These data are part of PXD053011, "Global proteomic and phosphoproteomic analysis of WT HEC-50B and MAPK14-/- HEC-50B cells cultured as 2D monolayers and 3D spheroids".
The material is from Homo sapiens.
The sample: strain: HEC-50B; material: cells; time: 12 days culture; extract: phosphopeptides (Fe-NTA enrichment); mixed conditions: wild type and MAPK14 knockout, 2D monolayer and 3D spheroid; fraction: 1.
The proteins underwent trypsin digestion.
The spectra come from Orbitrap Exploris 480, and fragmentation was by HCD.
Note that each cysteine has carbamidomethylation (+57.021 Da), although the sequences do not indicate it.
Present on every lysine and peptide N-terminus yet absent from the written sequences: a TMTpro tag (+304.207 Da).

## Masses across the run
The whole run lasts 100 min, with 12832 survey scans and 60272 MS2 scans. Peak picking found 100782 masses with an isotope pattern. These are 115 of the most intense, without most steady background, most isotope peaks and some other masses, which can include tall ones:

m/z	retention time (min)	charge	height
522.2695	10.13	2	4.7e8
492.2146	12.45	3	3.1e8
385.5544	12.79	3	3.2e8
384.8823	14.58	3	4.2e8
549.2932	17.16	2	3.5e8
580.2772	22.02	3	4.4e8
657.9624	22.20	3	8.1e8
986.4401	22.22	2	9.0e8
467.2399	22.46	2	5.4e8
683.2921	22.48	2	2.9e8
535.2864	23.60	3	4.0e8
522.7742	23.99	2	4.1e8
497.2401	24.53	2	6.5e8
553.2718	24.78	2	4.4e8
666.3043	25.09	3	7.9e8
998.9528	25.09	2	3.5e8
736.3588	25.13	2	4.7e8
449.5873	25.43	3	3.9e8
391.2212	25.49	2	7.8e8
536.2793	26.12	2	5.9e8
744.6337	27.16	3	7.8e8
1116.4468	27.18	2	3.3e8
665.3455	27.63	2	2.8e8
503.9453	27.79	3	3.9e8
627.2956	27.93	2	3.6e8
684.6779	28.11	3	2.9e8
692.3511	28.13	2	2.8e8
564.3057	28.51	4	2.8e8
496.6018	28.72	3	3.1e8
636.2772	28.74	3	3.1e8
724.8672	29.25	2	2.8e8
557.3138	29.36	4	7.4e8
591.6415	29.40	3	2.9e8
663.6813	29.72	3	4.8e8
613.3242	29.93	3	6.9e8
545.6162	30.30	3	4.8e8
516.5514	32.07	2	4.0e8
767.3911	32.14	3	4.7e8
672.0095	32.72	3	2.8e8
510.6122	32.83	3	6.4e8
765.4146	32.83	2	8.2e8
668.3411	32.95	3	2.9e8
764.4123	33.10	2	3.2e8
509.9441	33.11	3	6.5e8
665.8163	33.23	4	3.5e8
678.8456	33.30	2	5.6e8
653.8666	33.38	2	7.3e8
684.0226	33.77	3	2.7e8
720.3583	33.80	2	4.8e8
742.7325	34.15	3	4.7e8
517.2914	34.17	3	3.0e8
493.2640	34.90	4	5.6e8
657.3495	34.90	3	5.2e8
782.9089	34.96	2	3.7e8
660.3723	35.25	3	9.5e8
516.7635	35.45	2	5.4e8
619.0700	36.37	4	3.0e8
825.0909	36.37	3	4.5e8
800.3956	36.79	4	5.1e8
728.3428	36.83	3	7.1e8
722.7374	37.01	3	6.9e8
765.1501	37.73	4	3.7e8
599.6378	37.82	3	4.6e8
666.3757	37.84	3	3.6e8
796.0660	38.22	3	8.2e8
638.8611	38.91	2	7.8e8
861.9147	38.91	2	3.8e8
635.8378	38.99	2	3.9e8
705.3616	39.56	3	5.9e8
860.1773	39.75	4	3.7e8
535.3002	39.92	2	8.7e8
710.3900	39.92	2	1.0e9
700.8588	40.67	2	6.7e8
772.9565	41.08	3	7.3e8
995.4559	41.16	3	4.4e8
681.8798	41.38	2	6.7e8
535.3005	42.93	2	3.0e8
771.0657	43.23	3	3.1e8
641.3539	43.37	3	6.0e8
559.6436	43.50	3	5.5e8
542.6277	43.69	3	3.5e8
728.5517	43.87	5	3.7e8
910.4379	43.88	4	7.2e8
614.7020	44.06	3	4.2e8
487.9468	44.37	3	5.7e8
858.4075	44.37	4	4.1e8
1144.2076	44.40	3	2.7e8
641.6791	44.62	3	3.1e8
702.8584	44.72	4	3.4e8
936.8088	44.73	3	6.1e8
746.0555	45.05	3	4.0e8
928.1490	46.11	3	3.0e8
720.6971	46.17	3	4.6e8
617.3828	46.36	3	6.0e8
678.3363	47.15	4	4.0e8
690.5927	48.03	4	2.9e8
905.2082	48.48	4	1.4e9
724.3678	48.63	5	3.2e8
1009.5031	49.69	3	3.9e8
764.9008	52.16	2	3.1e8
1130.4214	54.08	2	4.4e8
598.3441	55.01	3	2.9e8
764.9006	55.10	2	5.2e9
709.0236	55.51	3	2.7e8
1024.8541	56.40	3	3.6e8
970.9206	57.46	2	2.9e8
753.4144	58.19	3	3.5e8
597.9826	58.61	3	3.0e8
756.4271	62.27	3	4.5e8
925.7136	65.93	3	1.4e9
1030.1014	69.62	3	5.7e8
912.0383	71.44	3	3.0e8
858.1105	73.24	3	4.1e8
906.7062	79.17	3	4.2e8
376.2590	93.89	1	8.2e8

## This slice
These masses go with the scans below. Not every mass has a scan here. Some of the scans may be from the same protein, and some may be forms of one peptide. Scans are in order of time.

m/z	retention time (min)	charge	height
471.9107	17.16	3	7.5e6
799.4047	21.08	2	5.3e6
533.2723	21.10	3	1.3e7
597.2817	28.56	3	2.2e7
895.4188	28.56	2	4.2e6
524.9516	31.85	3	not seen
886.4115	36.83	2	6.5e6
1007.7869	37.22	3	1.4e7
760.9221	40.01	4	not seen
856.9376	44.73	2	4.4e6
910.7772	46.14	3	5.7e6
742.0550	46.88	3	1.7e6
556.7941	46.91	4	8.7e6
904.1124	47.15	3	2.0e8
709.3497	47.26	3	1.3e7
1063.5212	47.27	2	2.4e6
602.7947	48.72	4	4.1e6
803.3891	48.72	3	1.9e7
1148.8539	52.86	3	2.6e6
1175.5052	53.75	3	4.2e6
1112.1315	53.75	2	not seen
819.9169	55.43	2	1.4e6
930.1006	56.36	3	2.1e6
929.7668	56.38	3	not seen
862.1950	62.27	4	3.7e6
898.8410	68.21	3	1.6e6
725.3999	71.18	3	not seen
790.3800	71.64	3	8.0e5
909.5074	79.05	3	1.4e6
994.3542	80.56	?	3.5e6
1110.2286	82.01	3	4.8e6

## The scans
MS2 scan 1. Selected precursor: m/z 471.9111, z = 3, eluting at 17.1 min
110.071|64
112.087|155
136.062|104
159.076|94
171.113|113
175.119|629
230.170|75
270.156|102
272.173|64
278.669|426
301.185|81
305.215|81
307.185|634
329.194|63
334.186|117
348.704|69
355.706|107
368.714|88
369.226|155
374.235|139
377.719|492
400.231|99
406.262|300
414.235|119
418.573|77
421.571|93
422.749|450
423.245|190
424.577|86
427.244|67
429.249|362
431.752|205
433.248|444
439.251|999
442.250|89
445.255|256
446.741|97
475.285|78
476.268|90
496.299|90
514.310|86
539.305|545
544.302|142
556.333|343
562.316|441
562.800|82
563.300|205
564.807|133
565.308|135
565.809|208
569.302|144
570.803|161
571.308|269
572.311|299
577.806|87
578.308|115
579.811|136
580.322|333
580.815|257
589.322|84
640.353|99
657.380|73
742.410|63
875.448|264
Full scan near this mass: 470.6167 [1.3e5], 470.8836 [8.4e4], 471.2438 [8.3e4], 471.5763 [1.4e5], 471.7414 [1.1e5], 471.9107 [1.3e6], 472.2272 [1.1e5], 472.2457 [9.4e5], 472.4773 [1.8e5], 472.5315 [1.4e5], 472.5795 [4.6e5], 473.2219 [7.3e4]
Call: TSS[+79.9663]PTPQRR
Confidence in the match: 0.65
Lower-ranked matches: TS[+79.9663]SPTPQRR 0.30
Source protein: Dynamin-1 (DNM1, Q05193)
Matched peaks (top candidate):
| m/z | ion |
|---|---|
| 112.087 | R-NH3 immonium |
| 175.119 | y1 |
| 270.156 | y4-NH3(2+) |
| 278.669 | y4(2+) |
| 305.215 | intact tag |
| 329.194 | y5(2+) |
| 368.714 | y6-H2O(2+) |
| 377.719 | y6(2+) |
| 406.262 | b1 |
| 439.251 | prec-H3PO4(3+) |
| 442.250 | y3-NH3 |
| 475.285 | b2-H2O |
| 539.305 | y4-NH3 |
| 556.333 | y4 |
| 562.316 | b3-H3PO4 |
| 580.322 | int PTPQR |
| 640.353 | y5-NH3 |
| 657.380 | y5 |

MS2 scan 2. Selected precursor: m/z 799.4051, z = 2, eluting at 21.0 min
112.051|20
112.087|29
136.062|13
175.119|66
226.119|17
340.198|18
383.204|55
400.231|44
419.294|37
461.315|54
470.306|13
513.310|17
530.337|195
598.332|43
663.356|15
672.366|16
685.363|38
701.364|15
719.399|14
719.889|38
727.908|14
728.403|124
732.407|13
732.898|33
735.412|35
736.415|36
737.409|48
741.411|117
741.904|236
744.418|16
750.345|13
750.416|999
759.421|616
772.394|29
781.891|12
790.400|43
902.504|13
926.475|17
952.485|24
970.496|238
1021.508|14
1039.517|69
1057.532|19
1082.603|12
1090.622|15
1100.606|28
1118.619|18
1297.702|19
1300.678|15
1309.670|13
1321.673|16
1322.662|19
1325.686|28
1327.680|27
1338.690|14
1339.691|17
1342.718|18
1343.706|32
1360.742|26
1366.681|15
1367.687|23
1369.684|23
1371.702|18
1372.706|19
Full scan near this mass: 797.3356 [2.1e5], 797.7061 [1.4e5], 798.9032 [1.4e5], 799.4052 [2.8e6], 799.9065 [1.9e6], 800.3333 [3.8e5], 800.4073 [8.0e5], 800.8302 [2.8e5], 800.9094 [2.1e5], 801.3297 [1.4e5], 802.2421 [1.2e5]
Call: RS[+79.9663]PTSSPTPQR
Confidence in the match: 0.99
Source protein: Dynamin-1 (DNM1, Q05193)
Matched peaks:
| m/z | ion |
|---|---|
| 112.087 | R-NH3 immonium |
| 175.119 | y1 |
| 226.119 | int PQ |
| 383.204 | y3-NH3 |
| 400.231 | y3 |
| 461.315 | b1 |
| 530.337 | b2-H3PO4 |
| 598.332 | y5 |
| 663.356 | b10-H3PO4(2+) |
| 685.363 | y6 |
| 750.416 | prec-H3PO4(2+) |
| 772.394 | y7 |
| 790.400 | prec-H2O(2+) |
| 902.504 | b6-H3PO4 |
| 952.485 | y9-H2O |
| 970.496 | y9 |
| 1039.517 | y10-H3PO4 |
| 1100.606 | b8-H3PO4 |

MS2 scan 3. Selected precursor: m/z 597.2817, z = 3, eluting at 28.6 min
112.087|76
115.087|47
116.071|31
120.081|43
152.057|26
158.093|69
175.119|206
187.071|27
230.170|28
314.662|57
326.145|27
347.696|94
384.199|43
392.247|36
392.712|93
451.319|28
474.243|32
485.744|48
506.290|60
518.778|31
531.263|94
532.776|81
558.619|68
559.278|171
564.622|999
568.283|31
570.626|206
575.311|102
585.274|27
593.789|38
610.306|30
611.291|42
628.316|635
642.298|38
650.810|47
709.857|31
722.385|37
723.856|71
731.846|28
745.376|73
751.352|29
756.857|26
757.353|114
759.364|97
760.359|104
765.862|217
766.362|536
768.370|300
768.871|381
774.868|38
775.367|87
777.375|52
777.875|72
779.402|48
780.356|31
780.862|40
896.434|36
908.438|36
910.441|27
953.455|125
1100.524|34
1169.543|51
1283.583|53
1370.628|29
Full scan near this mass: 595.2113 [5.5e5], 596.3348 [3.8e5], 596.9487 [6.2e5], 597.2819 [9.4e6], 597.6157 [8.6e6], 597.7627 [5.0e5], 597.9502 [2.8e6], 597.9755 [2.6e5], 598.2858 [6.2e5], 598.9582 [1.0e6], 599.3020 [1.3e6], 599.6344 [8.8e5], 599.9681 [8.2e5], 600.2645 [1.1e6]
Call: SNS[+79.9663]FGERPGGGGGAR
Confidence in the match: 0.99
Source protein: BAR/IMD domain-containing adapter protein 2-like 2 (BAIAP2L2, Q6UXY1)
Matched peaks:
| m/z | ion |
|---|---|
| 112.087 | R-NH3 immonium |
| 120.081 | F immonium |
| 158.093 | y1-NH3 |
| 175.119 | y1 |
| 187.071 | int GE |
| 314.662 | y8(2+) |
| 326.145 | int PGGGG |
| 384.199 | y9-NH3(2+) |
| 392.247 | b1 |
| 392.712 | y9(2+) |
| 474.243 | y6 |
| 485.744 | y11(2+) |
| 506.290 | b2 |
| 531.263 | y7 |
| 532.776 | b7-H3PO4(2+) |
| 559.278 | y12(2+) |
| 564.622 | prec-H3PO4(3+) |
| 575.311 | b3-H3PO4 |
| 593.789 | y13-H3PO4(2+) |
| 611.291 | y8-NH3 |
| 628.316 | y8 |
| 650.810 | y14-H3PO4(2+) |
| 722.385 | b4-H3PO4 |
| 723.856 | b13-H3PO4(2+) |
| 779.402 | b5-H3PO4 |
| 896.434 | y10-NH3 |
| 908.438 | b6-H3PO4 |
| 953.455 | y11-NH3 |
| 1100.524 | y12-NH3 |

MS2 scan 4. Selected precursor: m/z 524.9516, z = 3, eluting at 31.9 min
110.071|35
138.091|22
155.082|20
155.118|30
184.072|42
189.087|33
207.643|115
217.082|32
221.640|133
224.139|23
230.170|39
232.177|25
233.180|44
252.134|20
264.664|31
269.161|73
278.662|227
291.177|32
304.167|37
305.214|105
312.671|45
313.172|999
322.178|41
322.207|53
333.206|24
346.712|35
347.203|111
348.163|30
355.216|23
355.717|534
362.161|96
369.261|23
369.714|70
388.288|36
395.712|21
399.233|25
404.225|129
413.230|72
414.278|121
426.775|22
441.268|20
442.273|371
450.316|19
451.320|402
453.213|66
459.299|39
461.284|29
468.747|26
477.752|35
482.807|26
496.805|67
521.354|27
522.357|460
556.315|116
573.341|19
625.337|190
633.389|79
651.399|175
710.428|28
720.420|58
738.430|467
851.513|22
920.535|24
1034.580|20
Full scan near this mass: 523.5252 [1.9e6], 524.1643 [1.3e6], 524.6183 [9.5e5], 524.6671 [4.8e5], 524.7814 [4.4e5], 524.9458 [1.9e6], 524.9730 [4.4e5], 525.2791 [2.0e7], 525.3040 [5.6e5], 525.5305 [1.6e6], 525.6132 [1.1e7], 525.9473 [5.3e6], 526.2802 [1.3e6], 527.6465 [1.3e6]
Call: unknown

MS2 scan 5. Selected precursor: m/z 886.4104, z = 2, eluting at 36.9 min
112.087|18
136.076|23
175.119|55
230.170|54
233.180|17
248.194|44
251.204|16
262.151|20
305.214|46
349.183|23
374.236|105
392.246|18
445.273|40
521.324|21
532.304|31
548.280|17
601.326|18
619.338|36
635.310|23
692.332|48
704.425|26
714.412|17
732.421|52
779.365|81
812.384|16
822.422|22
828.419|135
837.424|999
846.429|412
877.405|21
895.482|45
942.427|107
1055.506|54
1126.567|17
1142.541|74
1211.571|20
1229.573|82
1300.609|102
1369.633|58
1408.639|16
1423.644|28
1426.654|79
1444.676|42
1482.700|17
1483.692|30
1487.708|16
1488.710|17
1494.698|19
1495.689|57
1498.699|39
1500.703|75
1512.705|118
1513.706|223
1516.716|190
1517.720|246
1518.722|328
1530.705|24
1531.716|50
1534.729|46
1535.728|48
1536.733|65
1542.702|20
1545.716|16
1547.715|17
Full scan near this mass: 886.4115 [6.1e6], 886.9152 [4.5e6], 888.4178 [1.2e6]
Call: S[+79.9663]ASSLYSGSAQSSR
Confidence in the match: 0.98
Source protein: BAR/IMD domain-containing adapter protein 2-like 2 (BAIAP2L2, Q6UXY1)
Matched peaks:
| m/z | ion |
|---|---|
| 112.087 | R-NH3 immonium |
| 136.076 | Y immonium |
| 175.119 | y1 |
| 262.151 | y2 |
| 305.214 | intact tag |
| 349.183 | y3 |
| 445.273 | b2-H3PO4 |
| 532.304 | b3-H3PO4 |
| 548.280 | y5 |
| 619.338 | b4-H3PO4 |
| 635.310 | y6 |
| 692.332 | y7 |
| 732.421 | b5-H3PO4 |
| 779.365 | y8 |
| 812.384 | b5-H2O |
| 837.424 | prec-H3PO4(2+) |
| 877.405 | prec-H2O(2+) |
| 895.482 | b6-H3PO4 |
| 942.427 | y9 |
| 1055.506 | y10 |
| 1126.567 | b9-H3PO4 |
| 1142.541 | y11 |
| 1211.571 | y12-H2O |
| 1229.573 | y12 |
| 1300.609 | y13 |
| 1423.644 | b11 |

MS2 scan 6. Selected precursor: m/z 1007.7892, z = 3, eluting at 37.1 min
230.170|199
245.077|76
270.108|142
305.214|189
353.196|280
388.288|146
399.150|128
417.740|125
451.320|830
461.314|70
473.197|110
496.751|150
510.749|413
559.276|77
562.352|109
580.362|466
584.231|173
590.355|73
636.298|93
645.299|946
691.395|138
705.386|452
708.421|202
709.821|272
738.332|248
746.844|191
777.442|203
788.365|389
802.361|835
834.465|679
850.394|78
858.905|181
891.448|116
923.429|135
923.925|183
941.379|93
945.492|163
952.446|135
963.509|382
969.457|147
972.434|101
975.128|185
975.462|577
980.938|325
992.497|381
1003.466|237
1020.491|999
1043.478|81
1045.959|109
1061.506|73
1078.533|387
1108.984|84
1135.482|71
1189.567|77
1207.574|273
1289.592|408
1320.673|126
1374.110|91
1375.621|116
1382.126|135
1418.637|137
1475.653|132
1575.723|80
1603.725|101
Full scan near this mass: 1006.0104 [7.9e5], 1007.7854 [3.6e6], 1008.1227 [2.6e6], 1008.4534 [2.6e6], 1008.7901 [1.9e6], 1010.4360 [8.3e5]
Call: REDEGEPGDEGQLEDEGS[+79.9663]QEK
Confidence in the match: 0.99
Source protein: Transcription elongation factor A protein-like 3 (TCEAL3, Q969E4)
Matched peaks:
| m/z | ion |
|---|---|
| 245.077 | int ED |
| 270.108 | int PGD |
| 305.214 | intact tag |
| 353.196 | b3(2+) |
| 399.150 | int EPGD |
| 417.740 | y5-H3PO4(2+) |
| 451.320 | y1 |
| 461.314 | b1 |
| 510.749 | b6(2+) |
| 559.276 | b7(2+) |
| 562.352 | y2-H2O |
| 580.362 | y2 |
| 584.231 | int PGDEGQ |
| 590.355 | b2 |
| 636.298 | b9-H2O(2+) |
| 645.299 | b9(2+) |
| 691.395 | y3-NH3 |
| 705.386 | b3 |
| 708.421 | y3 |
| 709.821 | b10(2+) |
| 738.332 | b11(2+) |
| 777.442 | y4-H3PO4 |
| 802.361 | b12(2+) |
| 834.465 | y5-H3PO4 |
| 850.394 | b13-NH3(2+) |
| 858.905 | b13(2+) |
| 891.448 | b5 |
| 923.429 | b14(2+) |
| 923.925 | b14(2+) iso1 |
| 952.446 | y15-H3PO4(2+) |
| 963.509 | y6-H3PO4 |
| 975.128 | prec-H3PO4(3+) |
| 975.462 | prec-H3PO4(3+) iso1 |
| 980.938 | b15(2+) |
| 992.497 | a6 |
| 1003.466 | b6-NH3 |
| 1020.491 | b6 |
| 1043.478 | y6-H2O |
| 1078.533 | y7-H3PO4 |
| 1207.574 | y8-H3PO4 |
| 1289.592 | b9 |
| 1418.637 | b10 |
| 1475.653 | b11 |
| 1575.723 | a12 |
| 1603.725 | b12 |

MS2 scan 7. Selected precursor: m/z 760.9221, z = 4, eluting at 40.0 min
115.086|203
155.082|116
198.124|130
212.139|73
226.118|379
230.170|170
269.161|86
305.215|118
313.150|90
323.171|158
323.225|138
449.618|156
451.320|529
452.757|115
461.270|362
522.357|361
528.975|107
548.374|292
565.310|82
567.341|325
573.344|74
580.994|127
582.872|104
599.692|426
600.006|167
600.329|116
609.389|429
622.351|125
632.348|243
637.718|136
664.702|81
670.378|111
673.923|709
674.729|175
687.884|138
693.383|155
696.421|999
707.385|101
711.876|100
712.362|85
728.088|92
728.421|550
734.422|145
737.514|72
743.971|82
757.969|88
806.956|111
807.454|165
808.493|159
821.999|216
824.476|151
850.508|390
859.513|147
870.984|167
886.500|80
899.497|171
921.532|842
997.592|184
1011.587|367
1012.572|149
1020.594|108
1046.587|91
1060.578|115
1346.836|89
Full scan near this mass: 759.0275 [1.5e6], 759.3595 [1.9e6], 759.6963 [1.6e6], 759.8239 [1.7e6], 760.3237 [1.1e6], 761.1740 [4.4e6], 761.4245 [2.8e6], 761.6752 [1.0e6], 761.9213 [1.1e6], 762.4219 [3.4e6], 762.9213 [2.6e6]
Call: KSPSRLS[+79.9663]PAQGPPQPQSSAK
Confidence in the match: 0.90
Lower-ranked matches: KS[+79.9663]PSRLSPAQGPPQPQSSAK 0.05
Source protein: WD repeat-containing protein 91 (WDR91, A4D1P6)
Matched peaks (top candidate):
| m/z | ion |
|---|---|
| 155.082 | int GP |
| 198.124 | int PQ-CO |
| 226.118 | int PQ |
| 305.215 | intact tag |
| 313.150 | int PQS |
| 323.171 | int PPQ |
| 451.320 | y1 |
| 452.757 | y6-NH3(2+) |
| 461.270 | y6(2+) |
| 522.357 | y2 |
| 565.310 | y8-NH3(2+) |
| 580.994 | b10(3+) |
| 582.872 | b5(2+) |
| 600.006 | b11(3+) |
| 609.389 | y3 |
| 622.351 | y9(2+) |
| 632.348 | b12(3+) |
| 664.702 | b13(3+) |
| 673.923 | b7-H3PO4(2+) |
| 696.421 | y4 |
| 707.385 | b14(3+) |
| 737.514 | b1 |
| 757.969 | b9-H3PO4(2+) |
| 806.956 | b9(2+) |
| 807.454 | y5-NH3 |
| 821.999 | b10-H3PO4(2+) |
| 824.476 | y5 |
| 850.508 | b11-H3PO4(2+) |
| 870.984 | b10(2+) |
| 899.497 | b11(2+) |
| 921.532 | y6 |
| 1011.587 | b14-H3PO4(2+) |
| 1060.578 | b14(2+) |
| 1346.836 | b7-H3PO4 |

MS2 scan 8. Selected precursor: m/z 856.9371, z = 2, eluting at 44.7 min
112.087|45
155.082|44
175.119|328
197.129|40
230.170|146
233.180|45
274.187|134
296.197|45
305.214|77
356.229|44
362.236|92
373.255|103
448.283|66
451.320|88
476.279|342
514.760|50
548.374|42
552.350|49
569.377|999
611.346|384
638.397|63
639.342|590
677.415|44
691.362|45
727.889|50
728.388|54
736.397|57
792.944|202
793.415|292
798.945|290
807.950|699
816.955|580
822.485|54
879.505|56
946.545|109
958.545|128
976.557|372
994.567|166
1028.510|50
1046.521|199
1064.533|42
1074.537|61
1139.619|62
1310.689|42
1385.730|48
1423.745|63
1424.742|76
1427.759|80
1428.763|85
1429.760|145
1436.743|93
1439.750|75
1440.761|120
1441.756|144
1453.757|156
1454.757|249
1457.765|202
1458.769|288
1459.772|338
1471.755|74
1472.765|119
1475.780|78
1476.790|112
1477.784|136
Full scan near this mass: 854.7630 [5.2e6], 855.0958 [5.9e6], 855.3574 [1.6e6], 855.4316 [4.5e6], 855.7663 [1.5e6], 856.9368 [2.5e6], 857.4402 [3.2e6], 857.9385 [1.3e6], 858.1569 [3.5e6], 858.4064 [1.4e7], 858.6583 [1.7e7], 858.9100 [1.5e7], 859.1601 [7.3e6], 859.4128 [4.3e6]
Call: GNYPGPSS[+79.9663]PVVVR
Confidence in the match: 0.95
Source protein: Unconventional myosin-IXa (MYO9A, B2RTY4)
Matched peaks:
| m/z | ion |
|---|---|
| 112.087 | R-NH3 immonium |
| 155.082 | int PG |
| 175.119 | y1 |
| 197.129 | int PV |
| 274.187 | y2 |
| 296.197 | int PVV |
| 305.214 | intact tag |
| 356.229 | y3-NH3 |
| 362.236 | b1 |
| 373.255 | y3 |
| 448.283 | a2 |
| 476.279 | b2 |
| 552.350 | y5-NH3 |
| 569.377 | y5 |
| 611.346 | a3 |
| 638.397 | y6-H3PO4 |
| 639.342 | b3 |
| 736.397 | b4 |
| 793.415 | b5 |
| 807.950 | prec-H3PO4(2+) |
| 822.485 | y8-H3PO4 |
| 879.505 | y9-H3PO4 |
| 976.557 | y10-H3PO4 |
| 1046.521 | b8-H3PO4 |
| 1074.537 | y10 |
| 1139.619 | y11-H3PO4 |

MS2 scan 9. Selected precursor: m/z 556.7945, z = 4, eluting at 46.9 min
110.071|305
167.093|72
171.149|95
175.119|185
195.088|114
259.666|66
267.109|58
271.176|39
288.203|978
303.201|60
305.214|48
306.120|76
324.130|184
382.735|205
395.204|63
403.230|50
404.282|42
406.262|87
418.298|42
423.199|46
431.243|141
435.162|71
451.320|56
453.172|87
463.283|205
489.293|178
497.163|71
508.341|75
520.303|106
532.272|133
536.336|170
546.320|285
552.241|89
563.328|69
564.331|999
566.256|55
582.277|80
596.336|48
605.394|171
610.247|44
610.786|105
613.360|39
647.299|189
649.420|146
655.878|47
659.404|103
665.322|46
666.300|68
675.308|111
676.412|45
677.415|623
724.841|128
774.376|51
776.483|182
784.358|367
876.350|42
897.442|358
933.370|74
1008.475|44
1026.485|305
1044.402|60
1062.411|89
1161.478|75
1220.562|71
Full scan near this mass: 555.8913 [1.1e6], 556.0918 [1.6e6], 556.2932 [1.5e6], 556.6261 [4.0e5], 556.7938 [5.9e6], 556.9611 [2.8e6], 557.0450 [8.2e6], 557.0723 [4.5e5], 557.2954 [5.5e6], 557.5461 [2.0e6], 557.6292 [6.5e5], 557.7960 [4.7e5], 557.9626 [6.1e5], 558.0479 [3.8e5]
Call: TGTIVVEGHELHDEDIR
Confidence in the match: 0.99
Source protein: Isoleucine--tRNA ligase, cytoplasmic (IARS1, P41252)
Matched peaks:
| m/z | ion |
|---|---|
| 110.071 | H immonium |
| 167.093 | int GH-CO |
| 175.119 | y1 |
| 195.088 | int GH |
| 267.109 | int HE |
| 271.176 | y2-NH3 |
| 288.203 | y2 |
| 305.214 | intact tag |
| 306.120 | int EGH-H2O |
| 324.130 | int EGH |
| 403.230 | y3 |
| 406.262 | b1 |
| 423.199 | int VEGH |
| 453.172 | int EGHE |
| 463.283 | b2 |
| 497.163 | int HDED |
| 532.272 | y4 |
| 536.336 | a3 |
| 546.320 | b3-H2O |
| 564.331 | b3 |
| 582.277 | y9(2+) |
| 610.786 | y10(2+) |
| 647.299 | y5 |
| 649.420 | a4 |
| 659.404 | b4-H2O |
| 666.300 | y11-H2O(2+) |
| 675.308 | y11(2+) |
| 677.415 | b4 |
| 724.841 | y12(2+) |
| 774.376 | y13(2+) |
| 776.483 | b5 |
| 784.358 | y6 |
| 897.442 | y7 |
| 1008.475 | y8-H2O |
| 1026.485 | y8 |
| 1220.562 | y10 |

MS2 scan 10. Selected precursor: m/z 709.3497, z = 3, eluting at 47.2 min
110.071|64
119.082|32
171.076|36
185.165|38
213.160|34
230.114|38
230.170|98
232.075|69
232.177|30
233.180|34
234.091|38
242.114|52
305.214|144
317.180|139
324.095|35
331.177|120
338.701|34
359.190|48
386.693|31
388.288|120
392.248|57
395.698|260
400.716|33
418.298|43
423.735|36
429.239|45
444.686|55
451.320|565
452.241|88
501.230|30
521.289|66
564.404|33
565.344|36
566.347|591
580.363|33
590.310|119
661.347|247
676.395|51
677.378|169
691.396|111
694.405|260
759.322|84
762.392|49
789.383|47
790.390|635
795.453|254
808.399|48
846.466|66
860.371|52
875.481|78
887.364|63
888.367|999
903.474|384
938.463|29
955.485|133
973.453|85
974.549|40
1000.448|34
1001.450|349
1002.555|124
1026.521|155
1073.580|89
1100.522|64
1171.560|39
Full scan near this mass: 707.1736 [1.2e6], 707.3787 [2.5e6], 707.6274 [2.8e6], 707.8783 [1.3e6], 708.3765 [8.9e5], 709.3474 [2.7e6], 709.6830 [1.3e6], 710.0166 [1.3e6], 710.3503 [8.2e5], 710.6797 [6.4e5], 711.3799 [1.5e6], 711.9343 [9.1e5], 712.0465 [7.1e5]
Call: SES[+79.9663]AELVACTQDK
Confidence in the match: 0.99
Source protein: Transcription factor HIVEP2 (HIVEP2, P31629)
Matched peaks:
| m/z | ion |
|---|---|
| 185.165 | int LV-CO |
| 213.160 | int LV |
| 230.114 | int TQ |
| 232.075 | int AC |
| 305.214 | intact tag |
| 338.701 | y3-H2O(2+) |
| 392.248 | b1 |
| 451.320 | y1 |
| 521.289 | b2 |
| 566.347 | y2 |
| 590.310 | b3-H3PO4 |
| 661.347 | b4-H3PO4 |
| 676.395 | y3-H2O |
| 677.378 | y3-NH3 |
| 694.405 | y3 |
| 759.322 | b4 |
| 790.390 | b5-H3PO4 |
| 795.453 | y4 |
| 860.371 | a5 |
| 888.367 | b5 |
| 903.474 | b6-H3PO4 |
| 938.463 | y5-NH3 |
| 955.485 | y5 |
| 973.453 | a6 |
| 1001.450 | b6 |
| 1026.521 | y6 |
| 1073.580 | b8-H3PO4 |
| 1100.522 | b7 |
| 1171.560 | b8 |

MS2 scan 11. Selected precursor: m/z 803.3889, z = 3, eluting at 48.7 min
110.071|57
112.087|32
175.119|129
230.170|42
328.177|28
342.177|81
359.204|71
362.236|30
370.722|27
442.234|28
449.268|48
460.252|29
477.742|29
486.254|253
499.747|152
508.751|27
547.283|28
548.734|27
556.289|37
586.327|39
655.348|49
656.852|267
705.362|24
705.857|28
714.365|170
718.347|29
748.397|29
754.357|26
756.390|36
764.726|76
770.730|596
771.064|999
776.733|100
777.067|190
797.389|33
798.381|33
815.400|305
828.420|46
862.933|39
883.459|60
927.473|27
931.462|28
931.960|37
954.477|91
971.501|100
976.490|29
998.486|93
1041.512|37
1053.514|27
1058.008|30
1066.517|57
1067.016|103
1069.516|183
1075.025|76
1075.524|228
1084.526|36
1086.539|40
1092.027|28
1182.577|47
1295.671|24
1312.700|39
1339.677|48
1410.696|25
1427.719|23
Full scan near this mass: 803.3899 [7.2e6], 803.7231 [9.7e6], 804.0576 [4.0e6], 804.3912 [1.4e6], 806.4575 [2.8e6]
Call: GSHS[+79.9663]LDDLLDRPGNSTPSR
Confidence in the match: 0.99
Source protein: a variant or close relative of BAR/IMD domain-containing adapter protein 2-like 2 (BAIAP2L2, Q6UXY1)
Matched peaks:
| m/z | ion |
|---|---|
| 110.071 | H immonium |
| 112.087 | R-NH3 immonium |
| 175.119 | y1 |
| 328.177 | b4-H3PO4(2+) |
| 342.177 | y3-NH3 |
| 359.204 | y3 |
| 362.236 | b1 |
| 449.268 | b2 |
| 460.252 | y4 |
| 477.742 | y9-NH3(2+) |
| 486.254 | y9(2+) |
| 499.747 | b7-H3PO4(2+) |
| 547.283 | y5 |
| 548.734 | b7(2+) |
| 556.289 | b8-H3PO4(2+) |
| 586.327 | b3 |
| 655.348 | b4-H3PO4 |
| 656.852 | y12(2+) |
| 705.362 | y13-H2O(2+) |
| 705.857 | y13-NH3(2+) |
| 714.365 | y13(2+) |
| 718.347 | y7 |
| 748.397 | b11-H3PO4(2+) |
| 770.730 | prec-H3PO4(3+) |
| 771.064 | prec-H3PO4(3+) iso1 |
| 797.389 | b11(2+) |
| 798.381 | y8-NH3 |
| 815.400 | y8 |
| 828.420 | y15(2+) |
| 862.933 | y16-H3PO4(2+) |
| 883.459 | b6-H3PO4 |
| 931.462 | y17-H3PO4(2+) |
| 931.960 | y17-H3PO4(2+) iso1 |
| 954.477 | y9-NH3 |
| 971.501 | y9 |
| 976.490 | b16-H3PO4(2+) |
| 998.486 | b7-H3PO4 |
| 1182.577 | y11-NH3 |
| 1295.671 | y12-NH3 |
| 1312.700 | y12 |
| 1339.677 | b10-H3PO4 |
| 1410.696 | y13-NH3 |
| 1427.719 | y13 |

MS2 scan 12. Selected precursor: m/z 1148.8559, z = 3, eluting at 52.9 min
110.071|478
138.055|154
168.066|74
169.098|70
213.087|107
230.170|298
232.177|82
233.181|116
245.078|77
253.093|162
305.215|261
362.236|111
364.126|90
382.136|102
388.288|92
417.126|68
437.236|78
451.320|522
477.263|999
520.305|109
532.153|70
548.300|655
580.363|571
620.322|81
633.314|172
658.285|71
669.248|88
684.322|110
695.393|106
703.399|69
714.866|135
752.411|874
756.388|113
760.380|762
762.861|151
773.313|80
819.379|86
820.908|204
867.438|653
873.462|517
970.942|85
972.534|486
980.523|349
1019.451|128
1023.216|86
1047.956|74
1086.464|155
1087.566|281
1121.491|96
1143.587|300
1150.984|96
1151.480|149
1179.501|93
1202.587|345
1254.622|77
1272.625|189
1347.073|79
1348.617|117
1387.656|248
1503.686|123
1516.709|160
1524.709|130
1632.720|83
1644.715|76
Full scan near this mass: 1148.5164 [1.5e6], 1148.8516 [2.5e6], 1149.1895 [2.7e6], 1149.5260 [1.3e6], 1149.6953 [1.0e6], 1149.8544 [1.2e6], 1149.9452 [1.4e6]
Call: GDAPDLVDDGEDESAEHDEYIDGDEK isolated at M+1
Confidence in the match: 0.99
Source protein: Spliceosome-associated protein CWC27 homolog (CWC27, Q6UX04)
Matched peaks:
| m/z | ion |
|---|---|
| 110.071 | H immonium |
| 169.098 | int AP |
| 213.087 | int PD |
| 245.078 | int ED |
| 253.093 | int HD |
| 305.215 | intact tag |
| 362.236 | b1 |
| 364.126 | int EHD-H2O |
| 382.136 | int EHD |
| 417.126 | int DDGE |
| 451.320 | y1 |
| 477.263 | b2 |
| 520.305 | a3 |
| 548.300 | b3 |
| 580.363 | y2 |
| 695.393 | y3 |
| 752.411 | y4 |
| 760.380 | b5 |
| 762.861 | y10(2+) |
| 867.438 | y5 |
| 873.462 | b6 |
| 970.942 | y14(2+) |
| 972.534 | b7 |
| 980.523 | y6 |
| 1019.451 | y15-H2O(2+) |
| 1086.464 | b18(2+) |
| 1087.566 | b8 |
| 1121.491 | y17(2+) |
| 1143.587 | y7 |
| 1150.984 | b19(2+) |
| 1151.480 | b19(2+) iso1 |
| 1202.587 | b9 |
| 1254.622 | y8-H2O |
| 1272.625 | y8 |
| 1387.656 | y9 |
| 1503.686 | b12 |
| 1524.709 | y10 |
| 1632.720 | b13 |

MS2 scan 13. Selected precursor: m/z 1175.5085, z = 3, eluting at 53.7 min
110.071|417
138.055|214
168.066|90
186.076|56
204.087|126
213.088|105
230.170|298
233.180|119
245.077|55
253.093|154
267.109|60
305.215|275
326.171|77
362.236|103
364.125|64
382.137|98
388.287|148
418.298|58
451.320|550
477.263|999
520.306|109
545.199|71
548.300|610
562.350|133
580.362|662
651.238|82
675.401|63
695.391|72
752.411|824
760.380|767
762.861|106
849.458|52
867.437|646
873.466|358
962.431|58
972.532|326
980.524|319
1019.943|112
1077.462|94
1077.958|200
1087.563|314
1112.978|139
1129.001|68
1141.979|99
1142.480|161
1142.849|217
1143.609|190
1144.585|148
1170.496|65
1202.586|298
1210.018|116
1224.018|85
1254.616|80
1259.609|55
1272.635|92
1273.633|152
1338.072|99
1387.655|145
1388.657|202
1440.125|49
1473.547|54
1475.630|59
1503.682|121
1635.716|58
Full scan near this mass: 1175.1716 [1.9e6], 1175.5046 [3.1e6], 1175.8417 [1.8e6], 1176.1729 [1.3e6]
Call: GDAPDLVDDGEDES[+79.9663]AEHDEYIDGDEK isolated at M+1
Confidence in the match: 0.99
Source protein: Spliceosome-associated protein CWC27 homolog (CWC27, Q6UX04)
Matched peaks:
| m/z | ion |
|---|---|
| 110.071 | H immonium |
| 213.088 | int PD |
| 245.077 | int ED |
| 253.093 | int HD |
| 267.109 | int EH |
| 305.215 | intact tag |
| 326.171 | int PDL |
| 362.236 | b1 |
| 364.125 | int EHD-H2O |
| 382.137 | int EHD |
| 451.320 | y1 |
| 477.263 | b2 |
| 520.306 | a3 |
| 545.199 | int HDEY |
| 548.300 | b3 |
| 562.350 | y2-H2O |
| 580.362 | y2 |
| 695.391 | y3 |
| 752.411 | y4 |
| 760.380 | b5 |
| 762.861 | y10(2+) |
| 867.437 | y5 |
| 873.466 | b6 |
| 972.532 | b7 |
| 980.524 | y6 |
| 1019.943 | b17-H3PO4(2+) |
| 1077.462 | b18-H3PO4(2+) |
| 1077.958 | b18-H3PO4(2+) iso1 |
| 1087.563 | b8 |
| 1141.979 | b19-H3PO4(2+) |
| 1142.480 | b19-H3PO4(2+) iso1 |
| 1202.586 | b9 |
| 1254.616 | y8-H2O |
| 1259.609 | b10 |
| 1272.635 | y8 |
| 1273.633 | y8 iso1 |
| 1387.655 | y9 |
| 1388.657 | b11 |
| 1503.682 | b12 |

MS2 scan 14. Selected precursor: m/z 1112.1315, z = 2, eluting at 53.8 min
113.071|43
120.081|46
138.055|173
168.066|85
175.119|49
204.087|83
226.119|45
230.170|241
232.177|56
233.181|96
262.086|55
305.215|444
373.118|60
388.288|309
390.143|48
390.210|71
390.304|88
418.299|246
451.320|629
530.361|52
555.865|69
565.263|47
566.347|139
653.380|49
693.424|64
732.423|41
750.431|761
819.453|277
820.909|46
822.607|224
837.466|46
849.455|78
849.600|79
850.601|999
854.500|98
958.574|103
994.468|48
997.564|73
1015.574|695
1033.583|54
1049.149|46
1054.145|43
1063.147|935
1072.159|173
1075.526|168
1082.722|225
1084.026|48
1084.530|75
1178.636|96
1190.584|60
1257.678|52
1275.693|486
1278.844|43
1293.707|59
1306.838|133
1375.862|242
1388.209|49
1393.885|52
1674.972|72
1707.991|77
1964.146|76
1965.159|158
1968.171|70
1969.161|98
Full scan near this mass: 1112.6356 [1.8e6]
Call: LKPYPVS[+79.9663]PSDK
Confidence in the match: 0.99
Source protein: Isoleucine--tRNA ligase, cytoplasmic (IARS1, P41252)
Matched peaks:
| m/z | ion |
|---|---|
| 305.215 | intact tag |
| 390.304 | a1 |
| 418.299 | b1 |
| 451.320 | y1 |
| 530.361 | int KP |
| 566.347 | y2 |
| 653.380 | y3 |
| 693.424 | int KPY |
| 732.423 | y4-H2O |
| 750.431 | y4 |
| 819.453 | y5-H3PO4 |
| 822.607 | a2 |
| 850.601 | b2 |
| 854.500 | y10-H3PO4(2+) |
| 1015.574 | y7-H3PO4 |
| 1063.147 | prec-H3PO4(2+) |
| 1178.636 | y8-H3PO4 |
| 1275.693 | y9-H3PO4 |
| 1278.844 | a6 |
| 1306.838 | b6 |
| 1375.862 | b7-H3PO4 |
| 1674.972 | b10-H3PO4 |
| 1707.991 | y10-H3PO4 |

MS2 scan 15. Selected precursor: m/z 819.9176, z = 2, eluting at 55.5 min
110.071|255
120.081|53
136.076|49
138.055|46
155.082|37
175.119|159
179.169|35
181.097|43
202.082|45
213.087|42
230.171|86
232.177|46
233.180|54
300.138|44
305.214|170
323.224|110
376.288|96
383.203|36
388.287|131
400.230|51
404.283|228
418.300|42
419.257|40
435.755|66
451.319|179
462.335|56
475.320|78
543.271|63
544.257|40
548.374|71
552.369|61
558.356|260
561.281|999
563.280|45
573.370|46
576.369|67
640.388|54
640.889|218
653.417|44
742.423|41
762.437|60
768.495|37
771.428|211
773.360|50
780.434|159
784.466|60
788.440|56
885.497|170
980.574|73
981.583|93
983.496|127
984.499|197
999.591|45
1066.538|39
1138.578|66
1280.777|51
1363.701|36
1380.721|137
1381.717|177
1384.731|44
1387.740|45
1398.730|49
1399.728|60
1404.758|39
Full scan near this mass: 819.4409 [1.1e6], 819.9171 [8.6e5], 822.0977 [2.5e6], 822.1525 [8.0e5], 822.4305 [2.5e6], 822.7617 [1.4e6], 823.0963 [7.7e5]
Call: VAT[+79.9663]PLPDPMASR
Confidence in the match: 0.99
Source protein: Desmoglein-2 (DSG2, Q14126)
Matched peaks:
| m/z | ion |
|---|---|
| 175.119 | y1 |
| 300.138 | int PMA |
| 305.214 | intact tag |
| 376.288 | a1 |
| 404.283 | b1 |
| 475.320 | b2 |
| 543.271 | y5-H2O |
| 544.257 | y5-NH3 |
| 558.356 | b3-H3PO4 |
| 561.281 | y5 |
| 768.495 | b5-H3PO4 |
| 773.360 | y7 |
| 980.574 | b7-H3PO4 |
| 983.496 | y9 |
| 1066.538 | y10-H3PO4 |

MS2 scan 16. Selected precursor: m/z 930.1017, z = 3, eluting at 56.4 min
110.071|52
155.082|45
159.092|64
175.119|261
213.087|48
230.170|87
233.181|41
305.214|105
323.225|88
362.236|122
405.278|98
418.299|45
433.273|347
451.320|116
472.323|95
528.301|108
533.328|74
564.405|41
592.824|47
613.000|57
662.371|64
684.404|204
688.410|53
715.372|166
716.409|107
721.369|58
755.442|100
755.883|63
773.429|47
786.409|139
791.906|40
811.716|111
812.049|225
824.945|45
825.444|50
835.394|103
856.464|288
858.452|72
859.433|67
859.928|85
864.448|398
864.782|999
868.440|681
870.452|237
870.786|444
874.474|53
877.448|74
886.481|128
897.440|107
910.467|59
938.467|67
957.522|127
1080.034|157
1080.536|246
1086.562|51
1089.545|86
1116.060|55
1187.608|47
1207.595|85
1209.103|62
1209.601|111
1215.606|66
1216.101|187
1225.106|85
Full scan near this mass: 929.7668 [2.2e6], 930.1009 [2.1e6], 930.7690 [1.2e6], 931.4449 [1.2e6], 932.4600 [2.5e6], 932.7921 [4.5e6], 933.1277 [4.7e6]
Call: GAPWGT[+79.9663]PGAS[+79.9663]QEELRAPGSVAER isolated at M+1
Confidence in the match: 0.99
Source protein: Striated muscle preferentially expressed protein kinase (SPEG, Q15772)
Matched peaks:
| m/z | ion |
|---|---|
| 159.092 | W immonium |
| 175.119 | y1 |
| 305.214 | intact tag |
| 362.236 | b1 |
| 405.278 | a2 |
| 433.273 | b2 |
| 528.301 | y10(2+) |
| 592.824 | y11(2+) |
| 688.410 | a4 |
| 715.372 | y7 |
| 716.409 | b4 |
| 721.369 | y13(2+) |
| 755.883 | y14-H3PO4(2+) |
| 773.429 | b5 |
| 786.409 | y8 |
| 856.464 | b6-H3PO4 |
| 868.440 | y17-H3PO4(2+) |

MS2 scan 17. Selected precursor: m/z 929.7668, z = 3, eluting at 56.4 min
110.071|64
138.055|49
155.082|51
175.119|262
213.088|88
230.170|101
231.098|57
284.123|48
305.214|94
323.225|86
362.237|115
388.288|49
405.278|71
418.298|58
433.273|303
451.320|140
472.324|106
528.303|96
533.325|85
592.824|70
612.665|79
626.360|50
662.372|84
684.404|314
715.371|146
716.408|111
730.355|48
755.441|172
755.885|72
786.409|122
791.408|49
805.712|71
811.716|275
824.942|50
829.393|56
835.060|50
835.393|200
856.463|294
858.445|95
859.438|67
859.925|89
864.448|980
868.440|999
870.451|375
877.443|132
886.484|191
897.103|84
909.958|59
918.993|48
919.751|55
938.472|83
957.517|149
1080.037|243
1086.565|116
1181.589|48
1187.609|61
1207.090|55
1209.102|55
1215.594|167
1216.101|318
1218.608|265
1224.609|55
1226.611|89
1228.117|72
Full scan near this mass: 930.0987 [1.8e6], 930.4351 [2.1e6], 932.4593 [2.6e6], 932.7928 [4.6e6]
Call: GAPWGT[+79.9663]PGAS[+79.9663]QEELRAPGSVAER
Confidence in the match: 0.99
Source protein: Striated muscle preferentially expressed protein kinase (SPEG, Q15772)
Matched peaks:
| m/z | ion |
|---|---|
| 175.119 | y1 |
| 305.214 | intact tag |
| 362.237 | b1 |
| 405.278 | a2 |
| 433.273 | b2 |
| 528.303 | y10(2+) |
| 592.824 | y11(2+) |
| 715.371 | y7 |
| 716.408 | b4 |
| 755.885 | y14-H3PO4(2+) |
| 786.409 | y8 |
| 791.408 | y15-H3PO4(2+) |
| 856.463 | b6-H3PO4 |
| 868.440 | y17-H3PO4(2+) |
| 897.103 | prec-H3PO4(3+) |

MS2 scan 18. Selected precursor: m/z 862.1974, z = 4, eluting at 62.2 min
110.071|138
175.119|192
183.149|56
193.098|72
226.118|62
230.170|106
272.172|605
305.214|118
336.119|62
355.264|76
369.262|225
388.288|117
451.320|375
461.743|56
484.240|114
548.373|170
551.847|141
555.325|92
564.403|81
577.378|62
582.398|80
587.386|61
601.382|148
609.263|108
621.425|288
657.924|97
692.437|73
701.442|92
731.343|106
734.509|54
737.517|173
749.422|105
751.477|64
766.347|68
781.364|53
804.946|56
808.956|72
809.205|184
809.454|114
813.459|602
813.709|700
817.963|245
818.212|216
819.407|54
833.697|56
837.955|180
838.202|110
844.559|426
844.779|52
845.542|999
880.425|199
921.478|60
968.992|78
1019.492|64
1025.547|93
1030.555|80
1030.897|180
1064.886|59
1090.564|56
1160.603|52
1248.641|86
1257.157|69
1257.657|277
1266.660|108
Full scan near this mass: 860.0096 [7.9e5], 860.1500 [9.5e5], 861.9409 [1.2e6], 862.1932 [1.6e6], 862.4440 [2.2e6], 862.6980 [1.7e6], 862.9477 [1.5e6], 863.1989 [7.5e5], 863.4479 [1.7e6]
Call: KPPGNVISVIQHTNSLS[+79.9663]RPNS[+79.9663]FER
Confidence in the match: 0.20
Lower-ranked matches: KPPGNVISVIQHTNS[+79.9663]LSRPNS[+79.9663]FER 0.15; KPPGNVISVIQHT[+79.9663]NSLSRPNS[+79.9663]FER 0.10; KPPGNVIS[+79.9663]VIQHTNSLSRPNS[+79.9663]FER 0.10
Source protein: Transcription factor HIVEP2 (HIVEP2, P31629), if the peptide is right
Matched peaks (top candidate):
| m/z | ion |
|---|---|
| 110.071 | H immonium |
| 175.119 | y1 |
| 226.118 | y3(2+) |
| 305.214 | intact tag |
| 369.262 | b1(2+) |
| 551.847 | b5(2+) |
| 601.382 | b6(2+) |
| 657.924 | b7(2+) |
| 692.437 | b8-H2O(2+) |
| 701.442 | b8(2+) |
| 731.343 | y6-H3PO4 |
| 737.517 | b1 |

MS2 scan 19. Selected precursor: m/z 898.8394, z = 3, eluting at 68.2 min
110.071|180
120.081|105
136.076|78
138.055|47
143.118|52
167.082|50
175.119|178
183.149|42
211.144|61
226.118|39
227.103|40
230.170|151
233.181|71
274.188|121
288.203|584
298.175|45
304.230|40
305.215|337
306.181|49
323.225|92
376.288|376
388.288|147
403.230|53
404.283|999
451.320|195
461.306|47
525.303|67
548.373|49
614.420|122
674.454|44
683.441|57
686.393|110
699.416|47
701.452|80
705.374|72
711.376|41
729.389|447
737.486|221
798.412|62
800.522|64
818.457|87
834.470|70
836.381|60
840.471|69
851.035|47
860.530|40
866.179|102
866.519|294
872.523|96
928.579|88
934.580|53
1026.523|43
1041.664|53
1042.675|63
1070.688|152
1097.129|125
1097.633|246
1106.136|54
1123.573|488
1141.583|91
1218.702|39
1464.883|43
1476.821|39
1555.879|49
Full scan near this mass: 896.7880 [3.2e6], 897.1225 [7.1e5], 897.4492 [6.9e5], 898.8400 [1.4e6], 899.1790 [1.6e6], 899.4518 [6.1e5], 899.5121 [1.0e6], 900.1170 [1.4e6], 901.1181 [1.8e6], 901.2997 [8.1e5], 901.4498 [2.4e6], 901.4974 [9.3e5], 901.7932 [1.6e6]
Call: VPLSVQLKPEVS[+79.9663]PTQDIR
Confidence in the match: 0.99
Source protein: RanBP-type and C3HC4-type zinc finger-containing protein 1 (RBCK1, Q9BYM8)
Matched peaks:
| m/z | ion |
|---|---|
| 175.119 | y1 |
| 183.149 | int PL-CO |
| 211.144 | int PL |
| 227.103 | int PE |
| 288.203 | y2 |
| 298.175 | int PLS |
| 305.215 | intact tag |
| 376.288 | a1 |
| 403.230 | y3 |
| 404.283 | b1 |
| 525.303 | int PLSVQ |
| 614.420 | b3 |
| 674.454 | int QLK |
| 683.441 | b4-H2O |
| 701.452 | b4 |
| 711.376 | y6-H2O |
| 729.389 | y6 |
| 737.486 | b8(2+) |
| 798.412 | y7-H3PO4 |
| 800.522 | b5 |
| 866.179 | prec-H3PO4(3+) |
| 866.519 | prec-H3PO4(3+) iso1 |
| 928.579 | b6 |
| 934.580 | b12-H3PO4(2+) |
| 1026.523 | y9-H3PO4 |
| 1041.664 | b7 |
| 1042.675 | b7 iso1 |
| 1097.129 | y17-H3PO4(2+) |
| 1097.633 | y17-H3PO4(2+) iso1 |
| 1123.573 | y10-H3PO4 |
| 1555.879 | y11-H3PO4 |

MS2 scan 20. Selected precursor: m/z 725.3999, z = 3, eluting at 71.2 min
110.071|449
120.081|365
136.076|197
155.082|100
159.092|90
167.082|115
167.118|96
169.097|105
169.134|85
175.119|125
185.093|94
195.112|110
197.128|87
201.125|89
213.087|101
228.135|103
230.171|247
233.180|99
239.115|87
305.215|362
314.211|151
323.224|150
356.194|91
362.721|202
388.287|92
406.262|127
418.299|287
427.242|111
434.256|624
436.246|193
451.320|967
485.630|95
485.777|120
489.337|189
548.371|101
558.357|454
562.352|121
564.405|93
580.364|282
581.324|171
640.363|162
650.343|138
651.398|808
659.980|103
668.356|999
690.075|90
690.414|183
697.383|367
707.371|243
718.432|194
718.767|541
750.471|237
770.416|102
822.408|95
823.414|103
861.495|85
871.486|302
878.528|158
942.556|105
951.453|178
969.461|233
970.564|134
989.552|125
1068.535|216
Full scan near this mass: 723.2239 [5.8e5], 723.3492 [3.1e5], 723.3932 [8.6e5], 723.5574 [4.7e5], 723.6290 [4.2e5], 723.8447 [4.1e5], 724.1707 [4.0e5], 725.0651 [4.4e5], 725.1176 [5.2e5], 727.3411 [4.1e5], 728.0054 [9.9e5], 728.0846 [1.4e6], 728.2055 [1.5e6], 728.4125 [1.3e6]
Call: LAS[+79.9663]PSEVVQQVAEK isolated at M+1
Confidence in the match: 0.99
Source protein: Transcription factor HIVEP2 (HIVEP2, P31629)
Matched peaks:
| m/z | ion |
|---|---|
| 305.215 | intact tag |
| 356.194 | int VQQ |
| 418.299 | b1 |
| 451.320 | y1 |
| 489.337 | b2 |
| 558.357 | b3-H3PO4 |
| 562.352 | y2-H2O |
| 580.364 | y2 |
| 651.398 | y3 |
| 750.471 | y4 |
| 822.408 | b5-H2O |
| 823.414 | b5-H2O iso1 |
| 861.495 | y5-NH3 |
| 871.486 | b6-H3PO4 |
| 878.528 | y5 |
| 951.453 | b6-H2O |
| 969.461 | b6 |
| 989.552 | y6-NH3 |
| 1068.535 | b7 |

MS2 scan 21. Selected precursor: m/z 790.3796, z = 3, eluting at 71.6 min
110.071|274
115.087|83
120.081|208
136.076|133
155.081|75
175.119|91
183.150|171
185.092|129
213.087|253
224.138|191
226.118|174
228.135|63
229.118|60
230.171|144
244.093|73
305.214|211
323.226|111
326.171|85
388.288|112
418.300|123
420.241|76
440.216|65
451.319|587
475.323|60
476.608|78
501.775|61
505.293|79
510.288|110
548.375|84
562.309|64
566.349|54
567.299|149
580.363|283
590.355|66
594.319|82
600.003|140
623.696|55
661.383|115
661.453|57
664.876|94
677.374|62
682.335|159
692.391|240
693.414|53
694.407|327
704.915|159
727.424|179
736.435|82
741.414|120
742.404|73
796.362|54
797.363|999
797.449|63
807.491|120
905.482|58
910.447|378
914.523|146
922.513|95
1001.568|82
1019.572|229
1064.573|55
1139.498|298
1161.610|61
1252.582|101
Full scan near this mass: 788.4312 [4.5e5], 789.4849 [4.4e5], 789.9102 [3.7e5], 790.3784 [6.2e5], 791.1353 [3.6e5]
Call: DFDDLCS[+79.9663]LPDLNEK
Confidence in the match: 0.99
Source protein: Unconventional myosin-IXa (MYO9A, B2RTY4)
Matched peaks:
| m/z | ion |
|---|---|
| 120.081 | F immonium |
| 185.092 | int PD-CO |
| 213.087 | int PD |
| 228.135 | int LN |
| 229.118 | int DL |
| 244.093 | int NE |
| 305.214 | intact tag |
| 326.171 | int LPD |
| 420.241 | b1 |
| 440.216 | int PDLN |
| 451.319 | y1 |
| 501.775 | y6-NH3(2+) |
| 510.288 | y6(2+) |
| 580.363 | y2 |
| 677.374 | y3-NH3 |
| 682.335 | b3 |
| 694.407 | y3 |
| 797.363 | b4 |
| 807.491 | y4 |
| 905.482 | y5-NH3 |
| 910.447 | b5 |
| 922.513 | y5 |
| 1001.568 | y6-H2O |
| 1019.572 | y6 |
| 1139.498 | b7-H3PO4 |
| 1252.582 | b8-H3PO4 |

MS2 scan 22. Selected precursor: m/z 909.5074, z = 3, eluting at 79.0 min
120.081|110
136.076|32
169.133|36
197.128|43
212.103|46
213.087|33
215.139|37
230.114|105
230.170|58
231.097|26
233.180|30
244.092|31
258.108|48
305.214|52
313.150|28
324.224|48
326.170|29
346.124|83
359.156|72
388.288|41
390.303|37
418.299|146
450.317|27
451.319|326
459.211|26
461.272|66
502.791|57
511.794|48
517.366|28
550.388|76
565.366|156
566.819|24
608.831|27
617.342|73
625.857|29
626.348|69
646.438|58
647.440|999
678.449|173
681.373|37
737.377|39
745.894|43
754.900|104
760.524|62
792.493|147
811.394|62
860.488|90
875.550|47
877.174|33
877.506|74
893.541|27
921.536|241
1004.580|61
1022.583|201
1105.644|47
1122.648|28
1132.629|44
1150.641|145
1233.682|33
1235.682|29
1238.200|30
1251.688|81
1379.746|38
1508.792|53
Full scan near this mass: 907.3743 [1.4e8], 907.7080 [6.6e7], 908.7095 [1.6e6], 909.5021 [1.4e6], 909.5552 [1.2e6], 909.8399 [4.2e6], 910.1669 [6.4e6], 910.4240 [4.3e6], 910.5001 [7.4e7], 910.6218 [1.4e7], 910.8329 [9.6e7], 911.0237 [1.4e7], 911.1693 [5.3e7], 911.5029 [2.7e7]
Call: LFLNETQTQEITEDIPVK
Confidence in the match: 0.99
Source protein: Isoleucine--tRNA ligase, cytoplasmic (IARS1, P41252)
Matched peaks:
| m/z | ion |
|---|---|
| 120.081 | F immonium |
| 169.133 | int PV-CO |
| 197.128 | int PV |
| 212.103 | int TQ-H2O |
| 213.087 | int ET-H2O |
| 215.139 | int IT |
| 230.114 | int TQ |
| 231.097 | int ET |
| 244.092 | int NE |
| 258.108 | int QE |
| 305.214 | intact tag |
| 324.224 | y3(2+) |
| 326.170 | int DIP |
| 346.124 | int TED |
| 359.156 | int ETQ |
| 390.303 | a1 |
| 418.299 | b1 |
| 451.319 | y1 |
| 459.211 | int ITED |
| 550.388 | y2 |
| 565.366 | b2 |
| 647.440 | y3 |
| 678.449 | b3 |
| 760.524 | y4 |
| 792.493 | b4 |
| 875.550 | y5 |
| 893.541 | a5 |
| 921.536 | b5 |
| 1022.583 | b6 |
| 1105.644 | y7 |
| 1122.648 | a7 |
| 1132.629 | b7-H2O |
| 1150.641 | b7 |
| 1233.682 | b8-H2O |
| 1251.688 | b8 |
| 1379.746 | b9 |
| 1508.792 | b10 |

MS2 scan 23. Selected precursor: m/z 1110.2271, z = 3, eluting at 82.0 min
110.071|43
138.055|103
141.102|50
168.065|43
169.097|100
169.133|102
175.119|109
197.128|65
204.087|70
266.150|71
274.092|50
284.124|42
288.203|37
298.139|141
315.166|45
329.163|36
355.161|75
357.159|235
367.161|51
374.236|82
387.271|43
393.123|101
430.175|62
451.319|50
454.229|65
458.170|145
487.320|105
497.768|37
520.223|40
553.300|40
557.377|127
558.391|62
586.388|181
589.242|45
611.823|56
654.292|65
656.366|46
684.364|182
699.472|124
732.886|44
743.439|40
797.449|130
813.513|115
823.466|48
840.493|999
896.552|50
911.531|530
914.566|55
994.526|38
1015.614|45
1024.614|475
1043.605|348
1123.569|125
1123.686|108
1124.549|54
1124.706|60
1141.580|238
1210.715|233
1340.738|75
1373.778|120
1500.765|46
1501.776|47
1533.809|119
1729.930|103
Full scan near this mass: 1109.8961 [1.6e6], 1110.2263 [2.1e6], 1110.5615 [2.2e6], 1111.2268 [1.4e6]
Call: S[+79.9663]LVLNTEPAECPVCYSVLAPGEAVVLR isolated at M+1
Confidence in the match: 0.99
Source protein: RanBP-type and C3HC4-type zinc finger-containing protein 1 (RBCK1, Q9BYM8)
Matched peaks:
| m/z | ion |
|---|---|
| 141.102 | int PA-CO |
| 169.097 | int PA |
| 169.133 | int PV-CO |
| 175.119 | y1 |
| 197.128 | int PV |
| 284.124 | int PGE |
| 288.203 | y2 |
| 298.139 | int EPA |
| 355.161 | int APGE |
| 357.159 | int CPV |
| 387.271 | y3 |
| 454.229 | int PGEAV |
| 458.170 | int PAEC |
| 487.320 | b2-H3PO4 |
| 520.223 | int PVCY |
| 553.300 | int PGEAVV |
| 557.377 | y5 |
| 586.388 | b3-H3PO4 |
| 654.292 | int PAECPV |
| 656.366 | a3 |
| 684.364 | b3 |
| 699.472 | b4-H3PO4 |
| 743.439 | y7 |
| 797.449 | b4 |
| 813.513 | b5-H3PO4 |
| 823.466 | y8-NH3 |
| 840.493 | y8 |
| 911.531 | y9 |
| 914.566 | b6-H3PO4 |
| 994.526 | b6-H2O |
| 1024.614 | y10 |
| 1043.605 | b7-H3PO4 |
| 1123.569 | b7-H2O |
| 1123.686 | y11 |
| 1124.549 | b7-NH3 |
| 1141.580 | b7 |
| 1210.715 | y12 |
| 1340.738 | b10-H3PO4 |
| 1373.778 | y13 |
| 1500.765 | b11-H3PO4 |
| 1501.776 | b11-H3PO4 iso1 |
| 1533.809 | y14 |
| 1729.930 | y16 |

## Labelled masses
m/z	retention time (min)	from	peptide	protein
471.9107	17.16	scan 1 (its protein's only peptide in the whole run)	TSS[+79.9663]PTPQRR (site uncertain)	DNM1 (rests on one peptide)
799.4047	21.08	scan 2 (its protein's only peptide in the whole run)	RS[+79.9663]PTSSPTPQR	DNM1 (rests on one peptide)
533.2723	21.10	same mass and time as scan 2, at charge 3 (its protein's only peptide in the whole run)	RS[+79.9663]PTSSPTPQR	DNM1 (rests on one peptide)
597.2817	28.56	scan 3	SNS[+79.9663]FGERPGGGGGAR	BAIAP2L2
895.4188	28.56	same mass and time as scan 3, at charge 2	SNS[+79.9663]FGERPGGGGGAR	BAIAP2L2
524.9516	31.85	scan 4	unassigned	-
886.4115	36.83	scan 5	S[+79.9663]ASSLYSGSAQSSR	BAIAP2L2
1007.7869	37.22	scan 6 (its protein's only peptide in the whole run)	REDEGEPGDEGQLEDEGS[+79.9663]QEK	TCEAL3 (rests on one peptide)
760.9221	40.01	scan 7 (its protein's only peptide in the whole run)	KSPSRLS[+79.9663]PAQGPPQPQSSAK (site uncertain)	WDR91 (rests on one peptide)
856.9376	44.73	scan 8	GNYPGPSS[+79.9663]PVVVR	MYO9A
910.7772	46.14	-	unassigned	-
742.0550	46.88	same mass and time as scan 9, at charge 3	TGTIVVEGHELHDEDIR	IARS1
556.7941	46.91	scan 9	TGTIVVEGHELHDEDIR	IARS1
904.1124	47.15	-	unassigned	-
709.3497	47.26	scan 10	SES[+79.9663]AELVACTQDK	HIVEP2
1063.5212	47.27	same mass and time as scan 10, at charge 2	SES[+79.9663]AELVACTQDK	HIVEP2
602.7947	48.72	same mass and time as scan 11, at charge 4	GSHS[+79.9663]LDDLLDRPGNSTPSR	a variant or close relative of BAIAP2L2
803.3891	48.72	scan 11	GSHS[+79.9663]LDDLLDRPGNSTPSR	a variant or close relative of BAIAP2L2
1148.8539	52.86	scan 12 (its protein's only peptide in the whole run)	GDAPDLVDDGEDESAEHDEYIDGDEK isolated at M+1	CWC27 (rests on one peptide)
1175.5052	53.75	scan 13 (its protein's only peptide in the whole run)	GDAPDLVDDGEDES[+79.9663]AEHDEYIDGDEK isolated at M+1	CWC27 (rests on one peptide)
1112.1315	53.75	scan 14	LKPYPVS[+79.9663]PSDK	IARS1
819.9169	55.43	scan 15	VAT[+79.9663]PLPDPMASR	DSG2
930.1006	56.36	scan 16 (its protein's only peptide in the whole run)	GAPWGT[+79.9663]PGAS[+79.9663]QEELRAPGSVAER isolated at M+1	SPEG (rests on one peptide)
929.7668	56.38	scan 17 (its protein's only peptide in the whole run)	GAPWGT[+79.9663]PGAS[+79.9663]QEELRAPGSVAER	SPEG (rests on one peptide)
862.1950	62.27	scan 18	KPPGNVISVIQHTNSLS[+79.9663]RPNS[+79.9663]FER (only a guess)	HIVEP2, if the peptide is right
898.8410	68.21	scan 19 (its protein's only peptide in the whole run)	VPLSVQLKPEVS[+79.9663]PTQDIR	RBCK1 (rests on one peptide)
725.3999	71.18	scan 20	LAS[+79.9663]PSEVVQQVAEK isolated at M+1	HIVEP2
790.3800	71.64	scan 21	DFDDLCS[+79.9663]LPDLNEK	MYO9A
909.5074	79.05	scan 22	LFLNETQTQEITEDIPVK	IARS1
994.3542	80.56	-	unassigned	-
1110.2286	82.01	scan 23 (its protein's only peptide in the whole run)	S[+79.9663]LVLNTEPAECPVCYSVLAPGEAVVLR isolated at M+1	RBCK1 (rests on one peptide)

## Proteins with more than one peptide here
- Scans 1 and 2: 2 peptides of Dynamin-1 (DNM1, Q05193). These scans cover residues 773-784 of its 864 residues.
- Scans 3, 5 and 11: 3 peptides of BAR/IMD domain-containing adapter protein 2-like 2 (BAIAP2L2, Q6UXY1) or of its close relatives.
- Scans 8 and 21: 2 peptides of Unconventional myosin-IXa (MYO9A, B2RTY4). These scans cover residues 147-160 and 2287-2299 of its 2548 residues.
- Scans 9, 14 and 22: 3 peptides of Isoleucine--tRNA ligase, cytoplasmic (IARS1, P41252). These scans cover residues 930-946, 1041-1051 and 1227-1244 of its 1262 residues.
- Scans 10 and 20: 2 peptides of Transcription factor HIVEP2 (HIVEP2, P31629). These scans cover residues 69-82 and 817-829 of its 2446 residues. Scan 18 may belong here too.
- Scans 19 and 23: 2 peptides of RanBP-type and C3HC4-type zinc finger-containing protein 1 (RBCK1, Q9BYM8). These scans cover residues 39-56 and 272-298 of its 510 residues.